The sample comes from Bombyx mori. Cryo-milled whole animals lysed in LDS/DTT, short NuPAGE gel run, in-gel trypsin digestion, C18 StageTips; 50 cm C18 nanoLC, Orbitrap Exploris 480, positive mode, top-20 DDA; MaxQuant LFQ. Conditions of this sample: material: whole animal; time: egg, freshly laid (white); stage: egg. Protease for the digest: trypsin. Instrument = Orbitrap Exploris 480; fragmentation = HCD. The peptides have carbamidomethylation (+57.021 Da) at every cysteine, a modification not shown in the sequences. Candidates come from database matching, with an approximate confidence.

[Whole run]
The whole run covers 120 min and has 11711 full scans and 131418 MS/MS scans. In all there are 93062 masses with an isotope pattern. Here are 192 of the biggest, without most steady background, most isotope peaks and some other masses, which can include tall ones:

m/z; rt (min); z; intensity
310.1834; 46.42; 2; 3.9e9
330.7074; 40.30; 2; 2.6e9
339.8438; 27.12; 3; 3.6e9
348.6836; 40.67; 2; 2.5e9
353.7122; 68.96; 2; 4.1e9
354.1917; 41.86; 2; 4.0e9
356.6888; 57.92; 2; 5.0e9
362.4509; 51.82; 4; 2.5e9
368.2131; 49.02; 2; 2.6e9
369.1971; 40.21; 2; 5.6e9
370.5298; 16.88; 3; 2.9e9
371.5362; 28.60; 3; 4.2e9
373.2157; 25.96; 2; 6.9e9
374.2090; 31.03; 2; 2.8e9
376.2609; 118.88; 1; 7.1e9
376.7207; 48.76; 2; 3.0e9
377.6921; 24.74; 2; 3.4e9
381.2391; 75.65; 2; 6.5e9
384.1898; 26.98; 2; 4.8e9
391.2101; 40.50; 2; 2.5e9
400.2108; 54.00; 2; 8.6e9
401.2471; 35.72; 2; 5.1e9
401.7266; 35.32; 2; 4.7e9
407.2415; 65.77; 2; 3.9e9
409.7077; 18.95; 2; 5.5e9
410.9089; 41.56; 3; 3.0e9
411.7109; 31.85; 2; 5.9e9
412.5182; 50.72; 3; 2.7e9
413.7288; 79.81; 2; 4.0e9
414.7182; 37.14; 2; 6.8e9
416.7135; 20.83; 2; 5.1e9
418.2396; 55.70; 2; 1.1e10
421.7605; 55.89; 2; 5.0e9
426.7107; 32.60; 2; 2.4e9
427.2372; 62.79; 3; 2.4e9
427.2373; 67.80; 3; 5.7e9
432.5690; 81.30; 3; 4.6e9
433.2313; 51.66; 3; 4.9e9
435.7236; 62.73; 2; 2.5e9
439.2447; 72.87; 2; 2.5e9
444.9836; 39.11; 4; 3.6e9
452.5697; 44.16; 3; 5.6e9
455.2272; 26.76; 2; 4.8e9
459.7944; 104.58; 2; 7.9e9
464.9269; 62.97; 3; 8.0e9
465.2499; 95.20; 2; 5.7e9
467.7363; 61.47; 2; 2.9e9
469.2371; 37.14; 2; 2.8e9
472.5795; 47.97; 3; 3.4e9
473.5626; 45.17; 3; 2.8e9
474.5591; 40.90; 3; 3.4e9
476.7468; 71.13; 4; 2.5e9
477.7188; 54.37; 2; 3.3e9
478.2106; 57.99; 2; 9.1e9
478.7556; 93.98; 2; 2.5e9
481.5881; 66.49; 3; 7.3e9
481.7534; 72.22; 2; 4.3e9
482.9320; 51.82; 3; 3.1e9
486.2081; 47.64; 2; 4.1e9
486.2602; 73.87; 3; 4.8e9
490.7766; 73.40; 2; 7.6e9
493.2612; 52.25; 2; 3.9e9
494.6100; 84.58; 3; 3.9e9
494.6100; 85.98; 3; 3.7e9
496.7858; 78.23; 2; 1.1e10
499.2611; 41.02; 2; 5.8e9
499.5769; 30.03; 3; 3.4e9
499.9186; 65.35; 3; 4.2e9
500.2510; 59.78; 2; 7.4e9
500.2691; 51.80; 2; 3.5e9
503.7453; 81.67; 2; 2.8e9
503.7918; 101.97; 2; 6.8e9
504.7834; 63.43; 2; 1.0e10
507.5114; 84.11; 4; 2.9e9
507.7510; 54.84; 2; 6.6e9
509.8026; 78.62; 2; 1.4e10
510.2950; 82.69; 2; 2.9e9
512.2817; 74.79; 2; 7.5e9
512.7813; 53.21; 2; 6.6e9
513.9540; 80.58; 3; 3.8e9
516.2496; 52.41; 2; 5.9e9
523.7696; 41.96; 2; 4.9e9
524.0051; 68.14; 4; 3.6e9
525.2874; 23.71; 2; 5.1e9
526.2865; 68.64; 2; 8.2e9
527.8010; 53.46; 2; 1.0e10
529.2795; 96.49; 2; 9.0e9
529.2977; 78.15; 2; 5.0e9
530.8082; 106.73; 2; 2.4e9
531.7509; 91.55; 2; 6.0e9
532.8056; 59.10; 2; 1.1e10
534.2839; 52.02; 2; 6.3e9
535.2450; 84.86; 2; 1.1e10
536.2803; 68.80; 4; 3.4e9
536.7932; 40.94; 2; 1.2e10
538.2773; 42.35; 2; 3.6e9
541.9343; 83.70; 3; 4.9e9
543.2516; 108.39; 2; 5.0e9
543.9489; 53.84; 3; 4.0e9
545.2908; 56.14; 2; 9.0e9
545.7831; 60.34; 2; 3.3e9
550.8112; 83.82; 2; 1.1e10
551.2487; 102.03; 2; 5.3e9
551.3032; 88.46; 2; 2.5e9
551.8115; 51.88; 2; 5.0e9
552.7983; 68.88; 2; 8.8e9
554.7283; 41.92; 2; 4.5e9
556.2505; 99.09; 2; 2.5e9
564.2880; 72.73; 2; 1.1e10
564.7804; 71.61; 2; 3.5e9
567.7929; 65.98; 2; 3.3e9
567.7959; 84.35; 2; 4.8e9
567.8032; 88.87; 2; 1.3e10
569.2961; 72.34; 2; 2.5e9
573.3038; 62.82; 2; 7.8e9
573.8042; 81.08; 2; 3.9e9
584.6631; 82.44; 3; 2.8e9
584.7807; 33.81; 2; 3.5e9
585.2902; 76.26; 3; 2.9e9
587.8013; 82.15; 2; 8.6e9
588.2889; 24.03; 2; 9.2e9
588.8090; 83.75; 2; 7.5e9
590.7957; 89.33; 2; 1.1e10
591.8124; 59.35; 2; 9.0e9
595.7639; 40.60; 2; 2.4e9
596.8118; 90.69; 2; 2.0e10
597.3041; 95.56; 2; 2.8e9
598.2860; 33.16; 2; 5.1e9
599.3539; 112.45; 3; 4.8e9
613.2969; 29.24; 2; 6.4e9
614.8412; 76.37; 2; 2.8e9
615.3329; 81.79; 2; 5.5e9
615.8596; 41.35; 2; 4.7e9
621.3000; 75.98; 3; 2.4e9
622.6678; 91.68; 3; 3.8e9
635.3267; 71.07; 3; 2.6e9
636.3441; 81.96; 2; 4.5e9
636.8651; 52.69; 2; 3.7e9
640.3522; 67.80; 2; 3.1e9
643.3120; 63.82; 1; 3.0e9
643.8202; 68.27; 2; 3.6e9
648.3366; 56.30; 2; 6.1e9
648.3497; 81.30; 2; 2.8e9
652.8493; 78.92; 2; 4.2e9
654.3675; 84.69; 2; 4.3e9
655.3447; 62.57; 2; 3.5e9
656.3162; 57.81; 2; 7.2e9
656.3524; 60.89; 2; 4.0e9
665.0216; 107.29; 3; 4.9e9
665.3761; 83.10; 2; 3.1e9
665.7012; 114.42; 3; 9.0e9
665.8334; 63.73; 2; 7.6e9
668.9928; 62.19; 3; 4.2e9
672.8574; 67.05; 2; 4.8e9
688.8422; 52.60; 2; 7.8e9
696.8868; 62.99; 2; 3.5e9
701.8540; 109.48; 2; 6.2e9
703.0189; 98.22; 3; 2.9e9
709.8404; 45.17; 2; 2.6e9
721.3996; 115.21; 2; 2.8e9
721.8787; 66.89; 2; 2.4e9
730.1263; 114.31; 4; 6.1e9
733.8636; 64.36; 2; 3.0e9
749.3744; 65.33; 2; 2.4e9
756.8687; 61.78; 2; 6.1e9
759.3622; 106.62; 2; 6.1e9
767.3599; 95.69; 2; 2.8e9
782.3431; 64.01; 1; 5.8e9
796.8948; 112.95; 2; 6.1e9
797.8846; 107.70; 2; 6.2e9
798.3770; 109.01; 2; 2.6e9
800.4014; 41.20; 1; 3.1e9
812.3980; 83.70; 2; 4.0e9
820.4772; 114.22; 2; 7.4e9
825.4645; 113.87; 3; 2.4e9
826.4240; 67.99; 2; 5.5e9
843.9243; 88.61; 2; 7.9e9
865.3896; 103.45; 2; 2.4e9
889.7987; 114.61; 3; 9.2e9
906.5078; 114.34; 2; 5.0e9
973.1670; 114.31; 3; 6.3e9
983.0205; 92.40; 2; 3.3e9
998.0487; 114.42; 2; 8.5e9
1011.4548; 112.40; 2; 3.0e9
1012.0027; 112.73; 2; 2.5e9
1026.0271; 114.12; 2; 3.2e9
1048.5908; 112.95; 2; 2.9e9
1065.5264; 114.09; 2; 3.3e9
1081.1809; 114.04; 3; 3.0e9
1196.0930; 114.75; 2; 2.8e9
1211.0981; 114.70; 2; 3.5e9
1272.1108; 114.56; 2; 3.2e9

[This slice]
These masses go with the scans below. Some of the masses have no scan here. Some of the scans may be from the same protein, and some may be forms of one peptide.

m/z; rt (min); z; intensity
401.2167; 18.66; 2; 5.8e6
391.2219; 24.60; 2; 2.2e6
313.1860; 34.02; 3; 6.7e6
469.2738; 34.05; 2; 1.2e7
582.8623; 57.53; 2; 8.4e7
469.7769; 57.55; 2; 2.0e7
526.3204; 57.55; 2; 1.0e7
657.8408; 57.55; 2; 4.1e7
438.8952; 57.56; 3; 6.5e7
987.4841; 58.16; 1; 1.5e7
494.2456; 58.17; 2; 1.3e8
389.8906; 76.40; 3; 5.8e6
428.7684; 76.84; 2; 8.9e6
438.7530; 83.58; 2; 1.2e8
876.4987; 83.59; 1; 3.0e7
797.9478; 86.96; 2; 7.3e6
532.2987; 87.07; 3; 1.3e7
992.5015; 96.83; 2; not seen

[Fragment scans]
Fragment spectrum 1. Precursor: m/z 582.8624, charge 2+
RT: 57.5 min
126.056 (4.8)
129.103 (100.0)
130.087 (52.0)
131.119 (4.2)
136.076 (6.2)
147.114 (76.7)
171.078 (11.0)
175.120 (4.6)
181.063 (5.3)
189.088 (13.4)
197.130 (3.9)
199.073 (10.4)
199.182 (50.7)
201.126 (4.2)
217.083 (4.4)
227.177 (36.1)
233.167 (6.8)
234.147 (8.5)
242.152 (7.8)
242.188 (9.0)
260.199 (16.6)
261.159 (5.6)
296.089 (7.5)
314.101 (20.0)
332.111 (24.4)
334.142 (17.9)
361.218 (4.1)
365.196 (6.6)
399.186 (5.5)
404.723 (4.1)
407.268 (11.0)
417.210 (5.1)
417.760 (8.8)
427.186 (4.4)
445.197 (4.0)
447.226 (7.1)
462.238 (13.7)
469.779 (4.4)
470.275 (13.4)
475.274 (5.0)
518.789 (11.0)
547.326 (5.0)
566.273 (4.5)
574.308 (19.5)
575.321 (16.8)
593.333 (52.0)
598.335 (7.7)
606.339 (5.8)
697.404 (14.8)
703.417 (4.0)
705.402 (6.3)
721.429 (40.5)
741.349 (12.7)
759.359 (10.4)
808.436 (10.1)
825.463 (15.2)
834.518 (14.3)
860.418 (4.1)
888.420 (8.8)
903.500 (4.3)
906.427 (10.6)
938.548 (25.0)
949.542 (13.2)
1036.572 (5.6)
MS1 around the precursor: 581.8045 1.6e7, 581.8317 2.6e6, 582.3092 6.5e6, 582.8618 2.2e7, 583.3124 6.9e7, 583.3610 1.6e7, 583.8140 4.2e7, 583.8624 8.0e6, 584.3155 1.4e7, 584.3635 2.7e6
Possible identities:
1. LLLQVQHVSK	60%
2. LILQVQHVSK	35%
From: ADP/ATP translocase (ANT, Q86PG2)
Peak annotations under the best match:
129.103 → y(1)-18
130.087 → y(1)-17
147.114 → y(1)
199.182 → a(2)
227.177 → b(2)
234.147 → y(2)
365.196 → internal-VQH
404.723 → y(7)-17^2+
469.779 → y(8)^2+
470.275 → y(4)
598.335 → y(5)
697.404 → y(6)
808.436 → y(7)-17
825.463 → y(7)
938.548 → y(8)
Probably mixed in: ESDLKGEFLK (2+), giving b(2) 217.083, y(2) 260.199, b(3) 332.111, y(3) 407.268, b(4) 445.197, y(5) 593.333, y(6) 721.429, b(7) 759.359, y(7) 834.518, b(8) 906.427, y(8) 949.542, y(9) 1036.572

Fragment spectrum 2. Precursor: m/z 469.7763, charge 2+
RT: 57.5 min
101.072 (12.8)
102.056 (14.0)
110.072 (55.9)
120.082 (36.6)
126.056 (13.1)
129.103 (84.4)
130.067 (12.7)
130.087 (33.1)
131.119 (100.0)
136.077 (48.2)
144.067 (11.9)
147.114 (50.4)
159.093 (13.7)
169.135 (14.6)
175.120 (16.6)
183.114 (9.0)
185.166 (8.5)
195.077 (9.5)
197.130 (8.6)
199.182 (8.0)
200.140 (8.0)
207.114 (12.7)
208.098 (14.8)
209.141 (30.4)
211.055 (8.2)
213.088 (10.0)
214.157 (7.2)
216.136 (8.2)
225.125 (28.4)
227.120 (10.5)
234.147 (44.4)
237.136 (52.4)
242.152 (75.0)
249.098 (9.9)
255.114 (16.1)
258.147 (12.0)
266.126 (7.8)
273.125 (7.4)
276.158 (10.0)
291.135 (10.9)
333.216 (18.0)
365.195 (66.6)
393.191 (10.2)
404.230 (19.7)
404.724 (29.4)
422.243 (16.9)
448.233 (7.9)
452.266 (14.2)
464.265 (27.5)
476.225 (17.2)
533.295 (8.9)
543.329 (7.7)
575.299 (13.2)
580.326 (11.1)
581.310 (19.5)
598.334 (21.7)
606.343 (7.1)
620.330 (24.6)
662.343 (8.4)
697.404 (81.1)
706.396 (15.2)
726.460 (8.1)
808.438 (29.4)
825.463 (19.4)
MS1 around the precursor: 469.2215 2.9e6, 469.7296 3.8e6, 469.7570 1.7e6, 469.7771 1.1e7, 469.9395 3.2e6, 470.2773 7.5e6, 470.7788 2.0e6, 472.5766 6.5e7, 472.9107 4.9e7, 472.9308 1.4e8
Possible identities:
1. LQVQHVSK	99%
From: ADP/ATP translocase (ANT, Q86PG2)
Peak annotations:
101.072 → immonium Q
110.072 → immonium H
129.103 → y(1)-18
130.087 → y(1)-17
147.114 → y(1)
214.157 → a(2)
216.136 → y(2)-18
225.125 → b(2)-17
234.147 → y(2)
242.152 → b(2)
333.216 → y(3)
365.195 → internal-VQH
404.230 → y(7)-18^2+
404.724 → y(7)-17^2+
452.266 → y(4)-18
464.265 → internal-VQHV
580.326 → y(5)-18
581.310 → y(5)-17
598.334 → y(5)
606.343 → b(5)
697.404 → y(6)
808.438 → y(7)-17
825.463 → y(7)

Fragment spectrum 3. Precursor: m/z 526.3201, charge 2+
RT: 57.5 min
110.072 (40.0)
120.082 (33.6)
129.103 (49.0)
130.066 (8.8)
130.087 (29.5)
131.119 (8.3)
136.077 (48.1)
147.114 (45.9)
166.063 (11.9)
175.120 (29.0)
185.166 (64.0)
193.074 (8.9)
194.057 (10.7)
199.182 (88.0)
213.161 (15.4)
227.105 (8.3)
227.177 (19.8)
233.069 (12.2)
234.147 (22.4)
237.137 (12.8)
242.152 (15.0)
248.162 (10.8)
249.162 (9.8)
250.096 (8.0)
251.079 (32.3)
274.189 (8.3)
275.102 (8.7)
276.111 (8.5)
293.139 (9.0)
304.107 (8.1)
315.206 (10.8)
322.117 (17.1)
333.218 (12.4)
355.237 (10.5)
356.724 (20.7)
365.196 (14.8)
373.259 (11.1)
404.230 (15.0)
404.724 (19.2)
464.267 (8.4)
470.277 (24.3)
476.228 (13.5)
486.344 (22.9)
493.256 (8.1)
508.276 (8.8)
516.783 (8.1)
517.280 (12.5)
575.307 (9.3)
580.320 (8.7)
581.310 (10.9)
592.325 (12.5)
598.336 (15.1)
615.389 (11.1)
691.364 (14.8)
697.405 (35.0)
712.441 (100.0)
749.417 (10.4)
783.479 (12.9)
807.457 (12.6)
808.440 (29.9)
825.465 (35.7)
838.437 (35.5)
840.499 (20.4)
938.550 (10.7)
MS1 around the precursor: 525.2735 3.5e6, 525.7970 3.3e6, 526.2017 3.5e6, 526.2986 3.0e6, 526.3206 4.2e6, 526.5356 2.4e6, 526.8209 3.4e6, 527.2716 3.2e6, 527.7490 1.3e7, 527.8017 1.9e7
Relative to scan 2, this peptide measures about 113.09 Da heavier. The two peak together, so the shorter may have broken off the longer in the ion source. Recurring here: that scan's y(1), y(2), y(3), y(5), y(6) and y(7). Shifted by that mass: that scan's b(2) to 355.237 (b(3) here).
Possible identities:
1. LLQVQHVSK	65%
2. ILQVQHVSK	35%
From: ADP/ATP translocase (ANT, Q86PG2)
Peak annotations under the best match:
110.072 → immonium H
129.103 → y(1)-18
130.087 → y(1)-17
147.114 → y(1)
199.182 → a(2)
227.177 → b(2)
234.147 → y(2)
315.206 → y(3)-18
333.218 → y(3)
355.237 → b(3)
365.196 → internal-VQH
404.230 → y(7)-18^2+
404.724 → y(7)-17^2+
464.267 → internal-VQHV
470.277 → y(4)
493.256 → internal-QVQH
580.320 → y(5)-18
581.310 → y(5)-17
598.336 → y(5)
697.405 → y(6)
807.457 → y(7)-18
808.440 → y(7)-17
825.465 → y(7)
938.550 → y(8)

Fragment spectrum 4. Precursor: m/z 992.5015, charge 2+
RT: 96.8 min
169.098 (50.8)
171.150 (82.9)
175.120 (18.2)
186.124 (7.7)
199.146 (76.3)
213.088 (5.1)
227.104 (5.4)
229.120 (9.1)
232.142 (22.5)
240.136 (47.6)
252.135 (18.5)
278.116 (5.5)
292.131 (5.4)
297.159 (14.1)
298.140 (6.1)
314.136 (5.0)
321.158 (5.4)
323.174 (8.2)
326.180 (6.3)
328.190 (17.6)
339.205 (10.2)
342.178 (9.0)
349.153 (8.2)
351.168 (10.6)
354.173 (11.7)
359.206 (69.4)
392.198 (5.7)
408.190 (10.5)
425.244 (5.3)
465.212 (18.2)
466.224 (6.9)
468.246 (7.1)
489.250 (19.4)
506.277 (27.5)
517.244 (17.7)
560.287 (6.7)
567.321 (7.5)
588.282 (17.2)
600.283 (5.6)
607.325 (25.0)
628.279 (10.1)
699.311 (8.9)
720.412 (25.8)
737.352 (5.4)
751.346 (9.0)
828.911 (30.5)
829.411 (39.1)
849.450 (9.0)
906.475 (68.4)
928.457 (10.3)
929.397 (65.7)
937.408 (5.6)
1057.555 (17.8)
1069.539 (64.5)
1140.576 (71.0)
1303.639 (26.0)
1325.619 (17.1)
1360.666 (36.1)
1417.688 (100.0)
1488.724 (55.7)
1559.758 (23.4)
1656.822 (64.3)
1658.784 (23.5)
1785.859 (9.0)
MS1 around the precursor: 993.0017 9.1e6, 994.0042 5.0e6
Possible identities:
1. VVEPAAGGYAYGELTFPSR	99%
From: Poxin (H9JU86)
Peak annotations:
169.098 → internal-PA
171.150 → a(2)
175.120 → y(1)
199.146 → b(2)
227.104 → internal-EP
229.120 → internal-VE
240.136 → internal-PAA
278.116 → internal-GGY
292.131 → internal-GYA
297.159 → internal-PAAG
298.140 → internal-EPA
328.190 → b(3)
342.178 → y(3)-17
349.153 → internal-AGGY
359.206 → y(3)
425.244 → b(4)
489.250 → y(4)-17
506.277 → y(4)
517.244 → internal-PAAGGY
567.321 → b(6)
607.325 → y(5)
720.412 → y(6)
828.911 → y(16)^2+
829.411 → y(16)^2+ 13C
849.450 → y(7)
906.475 → y(8)
1069.539 → y(9)
1140.576 → y(10)
1303.639 → y(11)
1360.666 → y(12)
1417.688 → y(13)
1488.724 → y(14)
1559.758 → y(15)
1656.822 → y(16)
1785.859 → y(17)

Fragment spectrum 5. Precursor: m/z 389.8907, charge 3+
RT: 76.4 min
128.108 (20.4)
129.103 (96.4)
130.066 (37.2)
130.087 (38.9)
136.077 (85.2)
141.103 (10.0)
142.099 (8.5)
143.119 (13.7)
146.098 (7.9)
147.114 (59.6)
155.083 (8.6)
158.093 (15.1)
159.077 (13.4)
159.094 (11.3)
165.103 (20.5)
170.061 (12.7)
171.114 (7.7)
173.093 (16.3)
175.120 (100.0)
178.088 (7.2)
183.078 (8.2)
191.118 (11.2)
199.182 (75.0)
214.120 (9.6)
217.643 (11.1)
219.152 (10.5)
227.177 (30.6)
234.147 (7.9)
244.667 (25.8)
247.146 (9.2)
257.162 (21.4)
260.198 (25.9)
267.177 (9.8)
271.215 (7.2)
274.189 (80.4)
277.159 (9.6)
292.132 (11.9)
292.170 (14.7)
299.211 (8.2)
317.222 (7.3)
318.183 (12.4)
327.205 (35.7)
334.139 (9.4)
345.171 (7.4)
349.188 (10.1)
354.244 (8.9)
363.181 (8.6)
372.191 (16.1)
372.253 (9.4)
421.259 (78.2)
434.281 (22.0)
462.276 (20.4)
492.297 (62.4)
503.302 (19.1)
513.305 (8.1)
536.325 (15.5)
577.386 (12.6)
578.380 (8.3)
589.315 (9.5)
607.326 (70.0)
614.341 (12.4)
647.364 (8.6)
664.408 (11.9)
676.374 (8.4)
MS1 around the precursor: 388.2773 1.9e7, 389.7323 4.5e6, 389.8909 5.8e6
Possible identities:
1. YKGIVDAFVR	99%
From: ADP/ATP translocase (ANT, Q86PG2)
Peak annotations:
136.077 → immonium Y
158.093 → y(1)-17
175.120 → y(1)
257.162 → y(2)-17
274.189 → y(2)
292.170 → b(2)
299.211 → internal-KGI
318.183 → internal-AFV
349.188 → b(3)
421.259 → y(3)
434.281 → a(4)
462.276 → b(4)
492.297 → y(4)
589.315 → y(5)-18
607.326 → y(5)
676.374 → b(6)

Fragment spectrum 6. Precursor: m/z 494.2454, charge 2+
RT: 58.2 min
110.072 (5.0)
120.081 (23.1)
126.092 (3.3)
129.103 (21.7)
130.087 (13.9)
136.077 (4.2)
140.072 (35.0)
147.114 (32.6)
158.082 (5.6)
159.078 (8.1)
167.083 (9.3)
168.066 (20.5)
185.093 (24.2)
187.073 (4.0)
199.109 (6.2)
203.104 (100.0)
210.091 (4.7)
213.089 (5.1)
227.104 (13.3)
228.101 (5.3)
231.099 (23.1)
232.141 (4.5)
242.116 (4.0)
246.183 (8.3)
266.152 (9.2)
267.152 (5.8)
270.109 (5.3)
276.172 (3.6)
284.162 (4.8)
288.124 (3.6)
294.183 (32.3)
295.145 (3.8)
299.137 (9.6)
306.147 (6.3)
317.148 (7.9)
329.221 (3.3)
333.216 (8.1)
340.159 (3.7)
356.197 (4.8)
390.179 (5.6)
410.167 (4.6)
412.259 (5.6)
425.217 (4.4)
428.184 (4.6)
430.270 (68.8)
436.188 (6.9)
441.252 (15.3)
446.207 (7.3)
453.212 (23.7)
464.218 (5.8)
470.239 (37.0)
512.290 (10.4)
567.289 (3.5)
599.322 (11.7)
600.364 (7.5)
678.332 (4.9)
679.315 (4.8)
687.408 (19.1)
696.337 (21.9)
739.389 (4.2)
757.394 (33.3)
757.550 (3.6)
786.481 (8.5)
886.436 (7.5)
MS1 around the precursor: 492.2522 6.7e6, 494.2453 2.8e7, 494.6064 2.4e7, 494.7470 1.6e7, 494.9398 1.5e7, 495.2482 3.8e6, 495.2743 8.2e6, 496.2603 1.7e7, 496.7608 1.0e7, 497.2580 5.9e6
Possible identities:
1. TEGTSAFFK	99%
From: ADP/ATP translocase (ANT, Q86PG2)
Peak annotations:
120.081 → immonium F
129.103 → y(1)-18
130.087 → y(1)-17
147.114 → y(1)
203.104 → a(2)
213.089 → b(2)-18
231.099 → b(2)
270.109 → b(3)-18
276.172 → y(2)-18
288.124 → b(3)
294.183 → y(2)
306.147 → internal-SAF
317.148 → internal-GTSA
441.252 → y(3)
512.290 → y(4)
599.322 → y(5)
739.389 → y(7)-18
757.394 → y(7)
886.436 → y(8)

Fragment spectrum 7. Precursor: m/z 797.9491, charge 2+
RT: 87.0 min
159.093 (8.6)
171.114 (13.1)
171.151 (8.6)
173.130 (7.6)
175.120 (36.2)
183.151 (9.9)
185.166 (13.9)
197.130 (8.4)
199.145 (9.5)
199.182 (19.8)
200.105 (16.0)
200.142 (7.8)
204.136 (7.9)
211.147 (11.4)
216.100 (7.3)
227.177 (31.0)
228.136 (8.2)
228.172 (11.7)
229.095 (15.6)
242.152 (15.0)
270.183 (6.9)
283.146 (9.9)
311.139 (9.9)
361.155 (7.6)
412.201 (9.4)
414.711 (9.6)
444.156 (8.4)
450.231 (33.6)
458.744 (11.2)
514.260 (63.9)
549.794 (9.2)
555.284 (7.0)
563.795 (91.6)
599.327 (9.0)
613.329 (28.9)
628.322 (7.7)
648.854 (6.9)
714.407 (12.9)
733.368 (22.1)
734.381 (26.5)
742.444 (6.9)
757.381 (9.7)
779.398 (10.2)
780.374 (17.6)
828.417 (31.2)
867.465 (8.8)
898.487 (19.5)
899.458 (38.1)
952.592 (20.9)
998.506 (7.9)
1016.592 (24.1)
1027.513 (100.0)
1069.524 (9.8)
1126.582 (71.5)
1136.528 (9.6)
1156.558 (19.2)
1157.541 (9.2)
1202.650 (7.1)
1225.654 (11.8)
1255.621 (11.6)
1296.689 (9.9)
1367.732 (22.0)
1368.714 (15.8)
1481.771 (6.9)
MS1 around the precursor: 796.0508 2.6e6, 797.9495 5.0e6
Possible identities:
1. ILIVSSDGHLAQWR	90%
From: Poxin (H9JU86)
Peak annotations:
159.093 → immonium W
175.120 → y(1)
199.182 → a(2)
227.177 → b(2)
628.322 → y(11)^2+
867.465 → y(7)
1069.524 → y(9)
1156.558 → y(10)
1255.621 → y(11)
1368.714 → y(12)

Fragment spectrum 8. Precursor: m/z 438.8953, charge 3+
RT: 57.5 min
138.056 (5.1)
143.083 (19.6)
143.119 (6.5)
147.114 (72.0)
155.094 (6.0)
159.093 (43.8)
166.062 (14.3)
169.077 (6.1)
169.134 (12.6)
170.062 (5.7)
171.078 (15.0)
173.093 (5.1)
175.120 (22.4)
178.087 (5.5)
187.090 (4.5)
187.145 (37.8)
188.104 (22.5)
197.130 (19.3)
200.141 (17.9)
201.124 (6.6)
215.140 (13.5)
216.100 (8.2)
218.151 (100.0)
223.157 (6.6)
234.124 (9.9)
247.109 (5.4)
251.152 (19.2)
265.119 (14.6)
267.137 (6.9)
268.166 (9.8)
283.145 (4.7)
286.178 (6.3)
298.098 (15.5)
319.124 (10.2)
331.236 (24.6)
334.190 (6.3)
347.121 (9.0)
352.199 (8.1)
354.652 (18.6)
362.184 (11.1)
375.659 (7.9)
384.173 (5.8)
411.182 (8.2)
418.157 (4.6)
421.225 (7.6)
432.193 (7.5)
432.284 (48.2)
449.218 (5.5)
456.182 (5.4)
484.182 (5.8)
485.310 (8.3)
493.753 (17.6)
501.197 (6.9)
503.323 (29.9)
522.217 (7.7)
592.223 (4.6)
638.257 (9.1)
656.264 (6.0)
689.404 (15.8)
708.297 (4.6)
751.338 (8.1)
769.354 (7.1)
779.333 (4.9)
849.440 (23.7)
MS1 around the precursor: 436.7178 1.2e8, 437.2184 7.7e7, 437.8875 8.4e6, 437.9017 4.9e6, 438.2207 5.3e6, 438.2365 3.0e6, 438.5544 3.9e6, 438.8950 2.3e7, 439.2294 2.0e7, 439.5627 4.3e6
Possible identities:
1. NTIHCWATIAK	99%
From: ADP/ATP translocase (ANT, Q86PG2)
Peak annotations:
147.114 → y(1)
159.093 → immonium W
173.093 → internal-AT
187.145 → internal-TI-28
188.104 → a(2)
197.130 → internal-TI-18
200.141 → y(2)-18
201.124 → y(2)-17
215.140 → internal-TI
216.100 → b(2)
218.151 → y(2)
223.157 → internal-IH-28
251.152 → internal-IH
268.166 → internal-ATI-18
286.178 → internal-ATI
298.098 → internal-HC
319.124 → internal-CW-28
331.236 → y(3)
334.190 → internal-TIH-18
347.121 → internal-CW
352.199 → internal-TIH
411.182 → internal-IHC
418.157 → internal-CWA
432.284 → y(4)
449.218 → b(4)-17
484.182 → internal-HCW
485.310 → y(5)-18
493.753 → y(8)^2+
503.323 → y(5)
689.404 → y(6)
849.440 → y(7)

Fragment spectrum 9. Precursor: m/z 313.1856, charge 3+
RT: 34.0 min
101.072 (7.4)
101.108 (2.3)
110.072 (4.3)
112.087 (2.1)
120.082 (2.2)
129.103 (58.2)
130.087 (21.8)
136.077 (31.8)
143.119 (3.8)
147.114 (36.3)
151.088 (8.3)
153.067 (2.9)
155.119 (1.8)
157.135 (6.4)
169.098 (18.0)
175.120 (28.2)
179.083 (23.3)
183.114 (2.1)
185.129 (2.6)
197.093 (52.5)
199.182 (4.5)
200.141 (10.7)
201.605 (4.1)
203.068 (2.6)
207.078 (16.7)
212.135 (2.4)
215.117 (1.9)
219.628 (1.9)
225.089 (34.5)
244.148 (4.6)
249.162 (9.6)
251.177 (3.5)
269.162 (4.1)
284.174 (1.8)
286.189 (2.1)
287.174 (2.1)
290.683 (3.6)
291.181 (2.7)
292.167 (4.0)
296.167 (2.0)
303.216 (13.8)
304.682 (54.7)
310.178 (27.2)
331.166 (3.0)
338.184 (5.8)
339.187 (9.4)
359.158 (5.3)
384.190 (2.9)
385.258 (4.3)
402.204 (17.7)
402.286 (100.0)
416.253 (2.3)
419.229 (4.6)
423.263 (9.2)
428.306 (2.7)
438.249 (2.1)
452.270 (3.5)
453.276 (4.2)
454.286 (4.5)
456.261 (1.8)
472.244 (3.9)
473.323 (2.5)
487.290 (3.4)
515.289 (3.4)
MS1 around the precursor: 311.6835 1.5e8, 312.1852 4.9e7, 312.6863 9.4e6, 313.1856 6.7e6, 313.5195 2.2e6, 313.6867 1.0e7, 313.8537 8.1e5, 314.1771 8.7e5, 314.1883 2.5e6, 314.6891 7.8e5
Possible identities:
1. AKSDILYK	99%
From: ADP/ATP translocase (ANT, Q86PG2)
Peak annotations:
101.108 → immonium K
129.103 → y(1)-18
130.087 → y(1)-17
136.077 → immonium Y
147.114 → y(1)
183.114 → b(2)-17
200.141 → b(2)
201.605 → b(4)^2+
212.135 → y(3)^2+
269.162 → b(3)-18
287.174 → b(3)
292.167 → y(2)-18
310.178 → y(2)
331.166 → internal-KSD
384.190 → b(4)-18
402.204 → b(4)
423.263 → y(3)
487.290 → a(5)
515.289 → b(5)

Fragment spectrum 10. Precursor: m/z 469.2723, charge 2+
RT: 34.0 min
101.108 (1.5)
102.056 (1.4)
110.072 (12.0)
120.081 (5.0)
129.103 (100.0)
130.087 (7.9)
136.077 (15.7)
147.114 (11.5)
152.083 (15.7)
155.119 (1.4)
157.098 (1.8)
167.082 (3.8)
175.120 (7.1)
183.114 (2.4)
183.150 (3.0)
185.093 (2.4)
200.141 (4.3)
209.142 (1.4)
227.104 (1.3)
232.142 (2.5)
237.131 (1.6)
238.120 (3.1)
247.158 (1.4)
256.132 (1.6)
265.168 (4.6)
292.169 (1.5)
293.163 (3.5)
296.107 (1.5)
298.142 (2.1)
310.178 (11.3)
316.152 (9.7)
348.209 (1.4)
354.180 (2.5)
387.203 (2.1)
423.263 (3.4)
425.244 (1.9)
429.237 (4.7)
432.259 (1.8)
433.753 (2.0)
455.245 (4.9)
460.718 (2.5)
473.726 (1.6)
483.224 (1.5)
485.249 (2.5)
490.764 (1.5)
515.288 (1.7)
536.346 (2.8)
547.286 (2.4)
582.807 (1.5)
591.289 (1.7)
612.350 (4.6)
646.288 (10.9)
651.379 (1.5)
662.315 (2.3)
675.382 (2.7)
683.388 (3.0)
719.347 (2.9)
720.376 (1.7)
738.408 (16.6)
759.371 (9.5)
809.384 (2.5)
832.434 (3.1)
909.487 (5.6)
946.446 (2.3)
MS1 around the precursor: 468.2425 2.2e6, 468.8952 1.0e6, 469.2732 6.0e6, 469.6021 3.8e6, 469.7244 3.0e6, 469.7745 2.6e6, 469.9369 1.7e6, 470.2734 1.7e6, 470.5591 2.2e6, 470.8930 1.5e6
The same neutral mass as scan 9, at another charge and at about the same time. The peaks in common include scan 9's b(2), b(5), y(1), y(2) and y(3).
Possible identities:
1. AKSDILYK	99%
From: ADP/ATP translocase (ANT, Q86PG2)
Peak annotations:
101.108 → immonium K
129.103 → y(1)-18
130.087 → y(1)-17
136.077 → immonium Y
147.114 → y(1)
183.114 → b(2)-17
200.141 → b(2)
292.169 → y(2)-18
298.142 → internal-SDI-18
310.178 → y(2)
316.152 → internal-SDI
423.263 → y(3)
425.244 → y(7)-17^2+
429.237 → internal-SDIL
433.753 → y(7)^2+
515.288 → b(5)
536.346 → y(4)
651.379 → y(5)
738.408 → y(6)

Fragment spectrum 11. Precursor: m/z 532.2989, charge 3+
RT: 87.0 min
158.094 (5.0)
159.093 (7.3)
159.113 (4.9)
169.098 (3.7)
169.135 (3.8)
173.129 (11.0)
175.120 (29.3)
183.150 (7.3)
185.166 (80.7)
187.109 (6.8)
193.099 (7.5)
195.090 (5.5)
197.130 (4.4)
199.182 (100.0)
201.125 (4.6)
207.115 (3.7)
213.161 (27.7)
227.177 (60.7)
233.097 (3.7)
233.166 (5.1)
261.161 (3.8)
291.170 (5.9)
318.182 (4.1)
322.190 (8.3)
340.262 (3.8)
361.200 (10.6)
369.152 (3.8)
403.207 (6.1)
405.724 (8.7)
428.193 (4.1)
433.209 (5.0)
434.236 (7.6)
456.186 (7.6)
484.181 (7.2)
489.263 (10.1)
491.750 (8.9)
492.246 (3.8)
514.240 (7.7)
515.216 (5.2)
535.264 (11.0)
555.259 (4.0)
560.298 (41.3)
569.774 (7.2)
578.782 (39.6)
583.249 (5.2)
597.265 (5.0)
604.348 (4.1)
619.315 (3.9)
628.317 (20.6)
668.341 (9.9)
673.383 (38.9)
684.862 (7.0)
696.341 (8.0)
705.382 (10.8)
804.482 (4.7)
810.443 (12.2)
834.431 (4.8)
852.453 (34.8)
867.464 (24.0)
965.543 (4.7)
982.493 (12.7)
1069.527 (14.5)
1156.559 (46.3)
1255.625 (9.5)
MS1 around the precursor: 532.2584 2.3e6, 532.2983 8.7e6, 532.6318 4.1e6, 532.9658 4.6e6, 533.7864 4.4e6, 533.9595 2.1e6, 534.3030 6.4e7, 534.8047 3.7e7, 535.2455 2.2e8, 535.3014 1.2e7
Same neutral mass as scan 7, in a different charge state and at about the same time. Recurring here: scan 7's b(2), y(1), y(7), y(9), y(10), y(11) and y(11)^2+.
Possible identities:
1. ILIVSSDGHLAQWR	99%
From: Poxin (H9JU86)
Peak annotations:
158.094 → y(1)-17
159.093 → immonium W
159.113 → internal-VS-28
169.098 → internal-VS-18
175.120 → y(1)
185.166 → internal-IV-28
187.109 → internal-VS
195.090 → internal-GH
199.182 → a(2)
213.161 → internal-IV
227.177 → b(2)
322.190 → internal-HLA
340.262 → b(3)
361.200 → y(2)
405.724 → y(6)^2+
434.236 → y(7)^2+
489.263 → y(3)
491.750 → y(8)^2+
535.264 → y(9)^2+
560.298 → y(4)
569.774 → y(10)-18^2+
578.782 → y(10)^2+
619.315 → y(11)-18^2+
628.317 → y(11)^2+
673.383 → y(5)
684.862 → y(12)^2+
810.443 → y(6)
867.464 → y(7)
982.493 → y(8)
1069.527 → y(9)
1156.559 → y(10)
1255.625 → y(11)

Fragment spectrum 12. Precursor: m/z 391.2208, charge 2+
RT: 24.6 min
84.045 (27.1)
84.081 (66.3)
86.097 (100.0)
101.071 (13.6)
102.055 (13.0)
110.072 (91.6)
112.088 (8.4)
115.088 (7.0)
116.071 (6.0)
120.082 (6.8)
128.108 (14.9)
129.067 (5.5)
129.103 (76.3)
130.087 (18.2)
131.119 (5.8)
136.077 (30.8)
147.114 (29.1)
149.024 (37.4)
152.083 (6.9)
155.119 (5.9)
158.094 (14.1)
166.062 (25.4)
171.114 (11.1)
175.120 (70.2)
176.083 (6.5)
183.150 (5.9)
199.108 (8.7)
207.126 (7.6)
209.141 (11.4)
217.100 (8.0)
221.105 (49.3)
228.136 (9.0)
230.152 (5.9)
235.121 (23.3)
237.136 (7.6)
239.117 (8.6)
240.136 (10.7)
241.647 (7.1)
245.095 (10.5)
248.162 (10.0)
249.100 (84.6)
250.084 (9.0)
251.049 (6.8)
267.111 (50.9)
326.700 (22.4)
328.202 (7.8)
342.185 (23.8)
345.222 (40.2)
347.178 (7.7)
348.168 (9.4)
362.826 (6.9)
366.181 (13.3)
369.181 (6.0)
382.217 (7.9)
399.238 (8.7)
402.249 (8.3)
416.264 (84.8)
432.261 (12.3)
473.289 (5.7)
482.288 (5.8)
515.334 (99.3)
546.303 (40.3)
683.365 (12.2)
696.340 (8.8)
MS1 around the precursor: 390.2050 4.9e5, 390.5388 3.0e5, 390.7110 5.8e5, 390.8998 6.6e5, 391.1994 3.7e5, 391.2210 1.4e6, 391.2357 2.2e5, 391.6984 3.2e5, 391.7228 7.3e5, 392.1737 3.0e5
Possible identities:
1. EHVAGLR	90%
From: Poxin (H9JU86)
Peak annotations:
84.045 → immonium E-18
86.097 → immonium L/I
101.071 → internal-AG-28
102.055 → a(1)
110.072 → immonium H
112.088 → immonium R-17
129.067 → internal-AG
158.094 → y(1)-17
171.114 → internal-VA
175.120 → y(1)
209.141 → internal-HV-28
228.136 → internal-VAG
237.136 → internal-HV
239.117 → a(2)
249.100 → b(2)-18
267.111 → b(2)
326.700 → y(6)^2+
328.202 → y(3)-17
348.168 → b(3)-18
366.181 → b(3)
382.217 → parent-18^2+
399.238 → y(4)-17
416.264 → y(4)
515.334 → y(5)

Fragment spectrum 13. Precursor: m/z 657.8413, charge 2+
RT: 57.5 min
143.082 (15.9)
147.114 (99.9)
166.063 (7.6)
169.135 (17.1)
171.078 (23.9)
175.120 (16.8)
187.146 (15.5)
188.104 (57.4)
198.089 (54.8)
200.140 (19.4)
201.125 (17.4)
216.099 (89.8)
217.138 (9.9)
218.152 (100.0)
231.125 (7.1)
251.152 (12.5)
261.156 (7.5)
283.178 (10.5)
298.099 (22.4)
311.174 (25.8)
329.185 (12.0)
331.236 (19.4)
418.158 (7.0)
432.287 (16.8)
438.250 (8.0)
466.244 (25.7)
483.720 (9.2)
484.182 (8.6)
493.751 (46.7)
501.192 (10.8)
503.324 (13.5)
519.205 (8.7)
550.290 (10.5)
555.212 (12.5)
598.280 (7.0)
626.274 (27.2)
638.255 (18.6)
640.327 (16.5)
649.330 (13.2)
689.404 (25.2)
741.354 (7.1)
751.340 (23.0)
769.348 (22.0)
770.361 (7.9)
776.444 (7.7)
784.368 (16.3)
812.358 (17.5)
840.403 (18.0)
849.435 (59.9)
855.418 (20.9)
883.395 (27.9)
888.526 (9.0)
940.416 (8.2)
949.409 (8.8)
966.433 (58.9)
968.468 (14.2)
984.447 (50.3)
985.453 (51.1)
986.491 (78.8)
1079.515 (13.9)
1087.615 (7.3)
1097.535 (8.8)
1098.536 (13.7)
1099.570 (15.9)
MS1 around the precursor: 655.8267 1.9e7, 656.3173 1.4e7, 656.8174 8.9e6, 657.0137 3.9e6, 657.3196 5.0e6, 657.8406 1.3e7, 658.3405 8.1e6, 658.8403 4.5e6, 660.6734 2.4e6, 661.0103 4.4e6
Same neutral mass as scan 8, at another charge and at about the same time. Shared peaks include scan 8's y(1), y(2), y(3), y(4), y(5), y(6), y(7) and y(8)^2+.
Possible identities:
1. NTIHCWATIAK	99%
From: ADP/ATP translocase (ANT, Q86PG2)
Peak annotations:
147.114 → y(1)
188.104 → a(2)
198.089 → b(2)-18
200.140 → y(2)-18
201.125 → y(2)-17
216.099 → b(2)
218.152 → y(2)
251.152 → internal-IH
298.099 → internal-HC
311.174 → b(3)-18
329.185 → b(3)
331.236 → y(3)
418.158 → internal-CWA
432.287 → y(4)
438.250 → a(4)
466.244 → b(4)
483.720 → b(8)-18^2+
484.182 → internal-HCW
493.751 → y(8)^2+
503.324 → y(5)
519.205 → internal-CWAT
550.290 → y(9)^2+
598.280 → a(5)
626.274 → b(5)
649.330 → parent-17^2+
689.404 → y(6)
812.358 → b(6)
849.435 → y(7)
883.395 → b(7)
966.433 → b(8)-18
984.447 → b(8)
985.453 → b(8) 13C
986.491 → y(8)
1079.515 → b(9)-18
1097.535 → b(9)
1099.570 → y(9)

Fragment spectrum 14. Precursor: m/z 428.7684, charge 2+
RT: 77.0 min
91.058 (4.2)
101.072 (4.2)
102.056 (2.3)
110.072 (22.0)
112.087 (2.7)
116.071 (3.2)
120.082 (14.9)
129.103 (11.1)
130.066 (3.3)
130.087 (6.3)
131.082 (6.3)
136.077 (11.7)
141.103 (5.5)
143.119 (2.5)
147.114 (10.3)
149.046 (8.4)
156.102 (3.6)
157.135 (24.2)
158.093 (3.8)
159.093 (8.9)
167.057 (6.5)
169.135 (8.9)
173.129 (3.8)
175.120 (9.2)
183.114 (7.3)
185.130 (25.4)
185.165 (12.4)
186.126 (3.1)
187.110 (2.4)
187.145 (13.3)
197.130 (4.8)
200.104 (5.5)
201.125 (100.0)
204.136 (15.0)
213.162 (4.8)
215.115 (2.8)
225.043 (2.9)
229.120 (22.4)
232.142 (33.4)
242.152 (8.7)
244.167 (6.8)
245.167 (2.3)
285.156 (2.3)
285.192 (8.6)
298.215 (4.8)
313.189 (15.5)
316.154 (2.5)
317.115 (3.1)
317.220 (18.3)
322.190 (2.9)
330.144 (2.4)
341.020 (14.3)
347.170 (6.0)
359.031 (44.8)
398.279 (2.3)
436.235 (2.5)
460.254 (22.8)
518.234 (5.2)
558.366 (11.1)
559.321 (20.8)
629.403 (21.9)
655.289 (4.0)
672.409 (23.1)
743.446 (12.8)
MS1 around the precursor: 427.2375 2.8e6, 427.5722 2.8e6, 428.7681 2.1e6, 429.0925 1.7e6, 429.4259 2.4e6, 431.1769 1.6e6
Possible identities:
1. LALVLDGR	99%
From: Poxin (H9JU86)
Peak annotations:
112.087 → immonium R-17
157.135 → a(2)
158.093 → y(1)-17
175.120 → y(1)
185.130 → b(2)
215.115 → y(2)-17
232.142 → y(2)
298.215 → b(3)
330.144 → y(3)-17
347.170 → y(3)
460.254 → y(4)
559.321 → y(5)
672.409 → y(6)
743.446 → y(7)

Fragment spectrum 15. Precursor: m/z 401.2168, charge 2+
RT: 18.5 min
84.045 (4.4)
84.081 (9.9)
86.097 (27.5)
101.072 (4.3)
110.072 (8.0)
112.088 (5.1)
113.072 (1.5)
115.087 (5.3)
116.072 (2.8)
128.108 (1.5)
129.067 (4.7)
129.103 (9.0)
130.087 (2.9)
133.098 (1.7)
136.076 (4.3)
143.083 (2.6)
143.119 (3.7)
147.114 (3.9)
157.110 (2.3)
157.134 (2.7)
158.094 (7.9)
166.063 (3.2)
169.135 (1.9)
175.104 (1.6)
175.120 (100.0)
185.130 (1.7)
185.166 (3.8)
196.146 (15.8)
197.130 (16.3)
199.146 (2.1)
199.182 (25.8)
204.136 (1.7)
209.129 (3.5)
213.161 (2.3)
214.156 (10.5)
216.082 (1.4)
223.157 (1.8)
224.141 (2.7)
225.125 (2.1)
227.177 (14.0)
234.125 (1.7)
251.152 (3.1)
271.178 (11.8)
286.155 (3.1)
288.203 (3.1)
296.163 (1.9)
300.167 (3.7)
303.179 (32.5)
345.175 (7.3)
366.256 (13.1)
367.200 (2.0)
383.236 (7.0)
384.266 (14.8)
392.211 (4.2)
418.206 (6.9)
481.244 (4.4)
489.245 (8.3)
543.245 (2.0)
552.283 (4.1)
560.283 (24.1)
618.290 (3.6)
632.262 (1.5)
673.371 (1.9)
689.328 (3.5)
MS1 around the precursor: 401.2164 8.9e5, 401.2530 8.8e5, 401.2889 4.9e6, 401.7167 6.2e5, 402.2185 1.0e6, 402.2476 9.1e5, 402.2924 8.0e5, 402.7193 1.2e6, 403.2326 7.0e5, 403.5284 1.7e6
Possible identities:
1. QIAADQR	99%
From: ADP/ATP translocase (ANT, Q86PG2)
Peak annotations:
84.045 → immonium Q-17
86.097 → immonium L/I
101.072 → a(1)
112.088 → immonium R-17
115.087 → internal-AA-28
143.083 → internal-AA
157.110 → y(1)-18
157.134 → internal-IA-28
158.094 → y(1)-17
175.120 → y(1)
185.130 → internal-IA
214.156 → a(2)
224.141 → b(2)-18
225.125 → b(2)-17
286.155 → y(2)-17
296.163 → b(3)-17
303.179 → y(2)
367.200 → b(4)-17
392.211 → parent-18^2+
418.206 → y(3)
481.244 → b(5)-18
489.245 → y(4)
560.283 → y(5)
673.371 → y(6)

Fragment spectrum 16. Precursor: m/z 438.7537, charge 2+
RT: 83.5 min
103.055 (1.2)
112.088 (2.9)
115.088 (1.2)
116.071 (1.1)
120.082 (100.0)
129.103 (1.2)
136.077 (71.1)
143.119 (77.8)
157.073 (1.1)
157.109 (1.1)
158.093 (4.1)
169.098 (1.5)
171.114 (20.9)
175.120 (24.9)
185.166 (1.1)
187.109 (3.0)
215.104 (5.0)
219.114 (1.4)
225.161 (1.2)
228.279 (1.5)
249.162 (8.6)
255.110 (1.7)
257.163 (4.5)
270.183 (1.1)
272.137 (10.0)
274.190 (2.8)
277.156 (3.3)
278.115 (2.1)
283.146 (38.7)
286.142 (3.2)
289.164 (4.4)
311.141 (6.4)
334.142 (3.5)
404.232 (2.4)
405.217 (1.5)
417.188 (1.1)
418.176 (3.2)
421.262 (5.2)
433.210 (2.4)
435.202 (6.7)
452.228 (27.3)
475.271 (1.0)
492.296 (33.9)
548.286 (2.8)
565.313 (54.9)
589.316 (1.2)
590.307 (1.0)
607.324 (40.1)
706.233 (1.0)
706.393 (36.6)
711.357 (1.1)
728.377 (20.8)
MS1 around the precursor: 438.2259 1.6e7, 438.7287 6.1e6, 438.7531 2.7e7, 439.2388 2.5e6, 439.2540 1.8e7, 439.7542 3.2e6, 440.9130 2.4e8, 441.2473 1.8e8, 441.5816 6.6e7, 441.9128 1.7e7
Relative to scan 5, this peptide measures about 291.16 Da lighter. Shared peaks include that scan's y(1), y(2), y(3), y(4) and y(5). Moved by the same mass: that scan's b(4) to 171.114 (b(2) here).
Possible identities:
1. GIVDAFVR	99%
From: ADP/ATP translocase (ANT, Q86PG2)
Peak annotations:
112.088 → immonium R-17
120.082 → immonium F
143.119 → a(2)
157.109 → y(1)-18
158.093 → y(1)-17
171.114 → b(2)
175.120 → y(1)
187.109 → internal-VD-28
215.104 → internal-VD
219.114 → internal-AF
257.163 → y(2)-17
270.183 → b(3)
274.190 → y(2)
286.142 → internal-VDA
334.142 → internal-DAF
404.232 → y(3)-17
421.262 → y(3)
433.210 → internal-VDAF
475.271 → y(4)-17
492.296 → y(4)
589.316 → y(5)-18
607.324 → y(5)
706.393 → y(6)

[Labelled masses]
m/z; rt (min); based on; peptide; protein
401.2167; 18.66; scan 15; QIAADQR; ANT
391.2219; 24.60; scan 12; EHVAGLR; Poxin (H9JU86)
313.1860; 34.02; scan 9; AKSDILYK; ANT
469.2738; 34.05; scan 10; AKSDILYK; ANT
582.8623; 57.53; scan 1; LLLQVQHVSK (I or L uncertain); ANT
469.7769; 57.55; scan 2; LQVQHVSK; ANT
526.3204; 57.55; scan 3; LLQVQHVSK (I or L uncertain); ANT
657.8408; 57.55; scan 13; NTIHCWATIAK; ANT
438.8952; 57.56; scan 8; NTIHCWATIAK; ANT
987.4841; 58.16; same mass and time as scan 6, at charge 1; TEGTSAFFK; ANT
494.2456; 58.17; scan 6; TEGTSAFFK; ANT
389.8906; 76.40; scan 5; YKGIVDAFVR; ANT
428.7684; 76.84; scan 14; LALVLDGR; Poxin (H9JU86)
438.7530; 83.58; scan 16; GIVDAFVR; ANT
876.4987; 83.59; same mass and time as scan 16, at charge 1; GIVDAFVR; ANT
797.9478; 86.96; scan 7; ILIVSSDGHLAQWR; Poxin (H9JU86)
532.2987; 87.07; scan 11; ILIVSSDGHLAQWR; Poxin (H9JU86)
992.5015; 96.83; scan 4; VVEPAAGGYAYGELTFPSR; Poxin (H9JU86)

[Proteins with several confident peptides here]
- Scans 1, 2, 3, 5, 6, 8, 9, 10, 13, 15 and 16: 9 peptides of ADP/ATP translocase (ANT, Q86PG2). These scans cover residues 36-62 and 247-274 of its 300 residues.
- Scans 4, 7, 11, 12 and 14: 4 peptides of Poxin (H9JU86). These scans cover residues 112-125, 181-199, 204-210 and 231-238 of its 255 residues.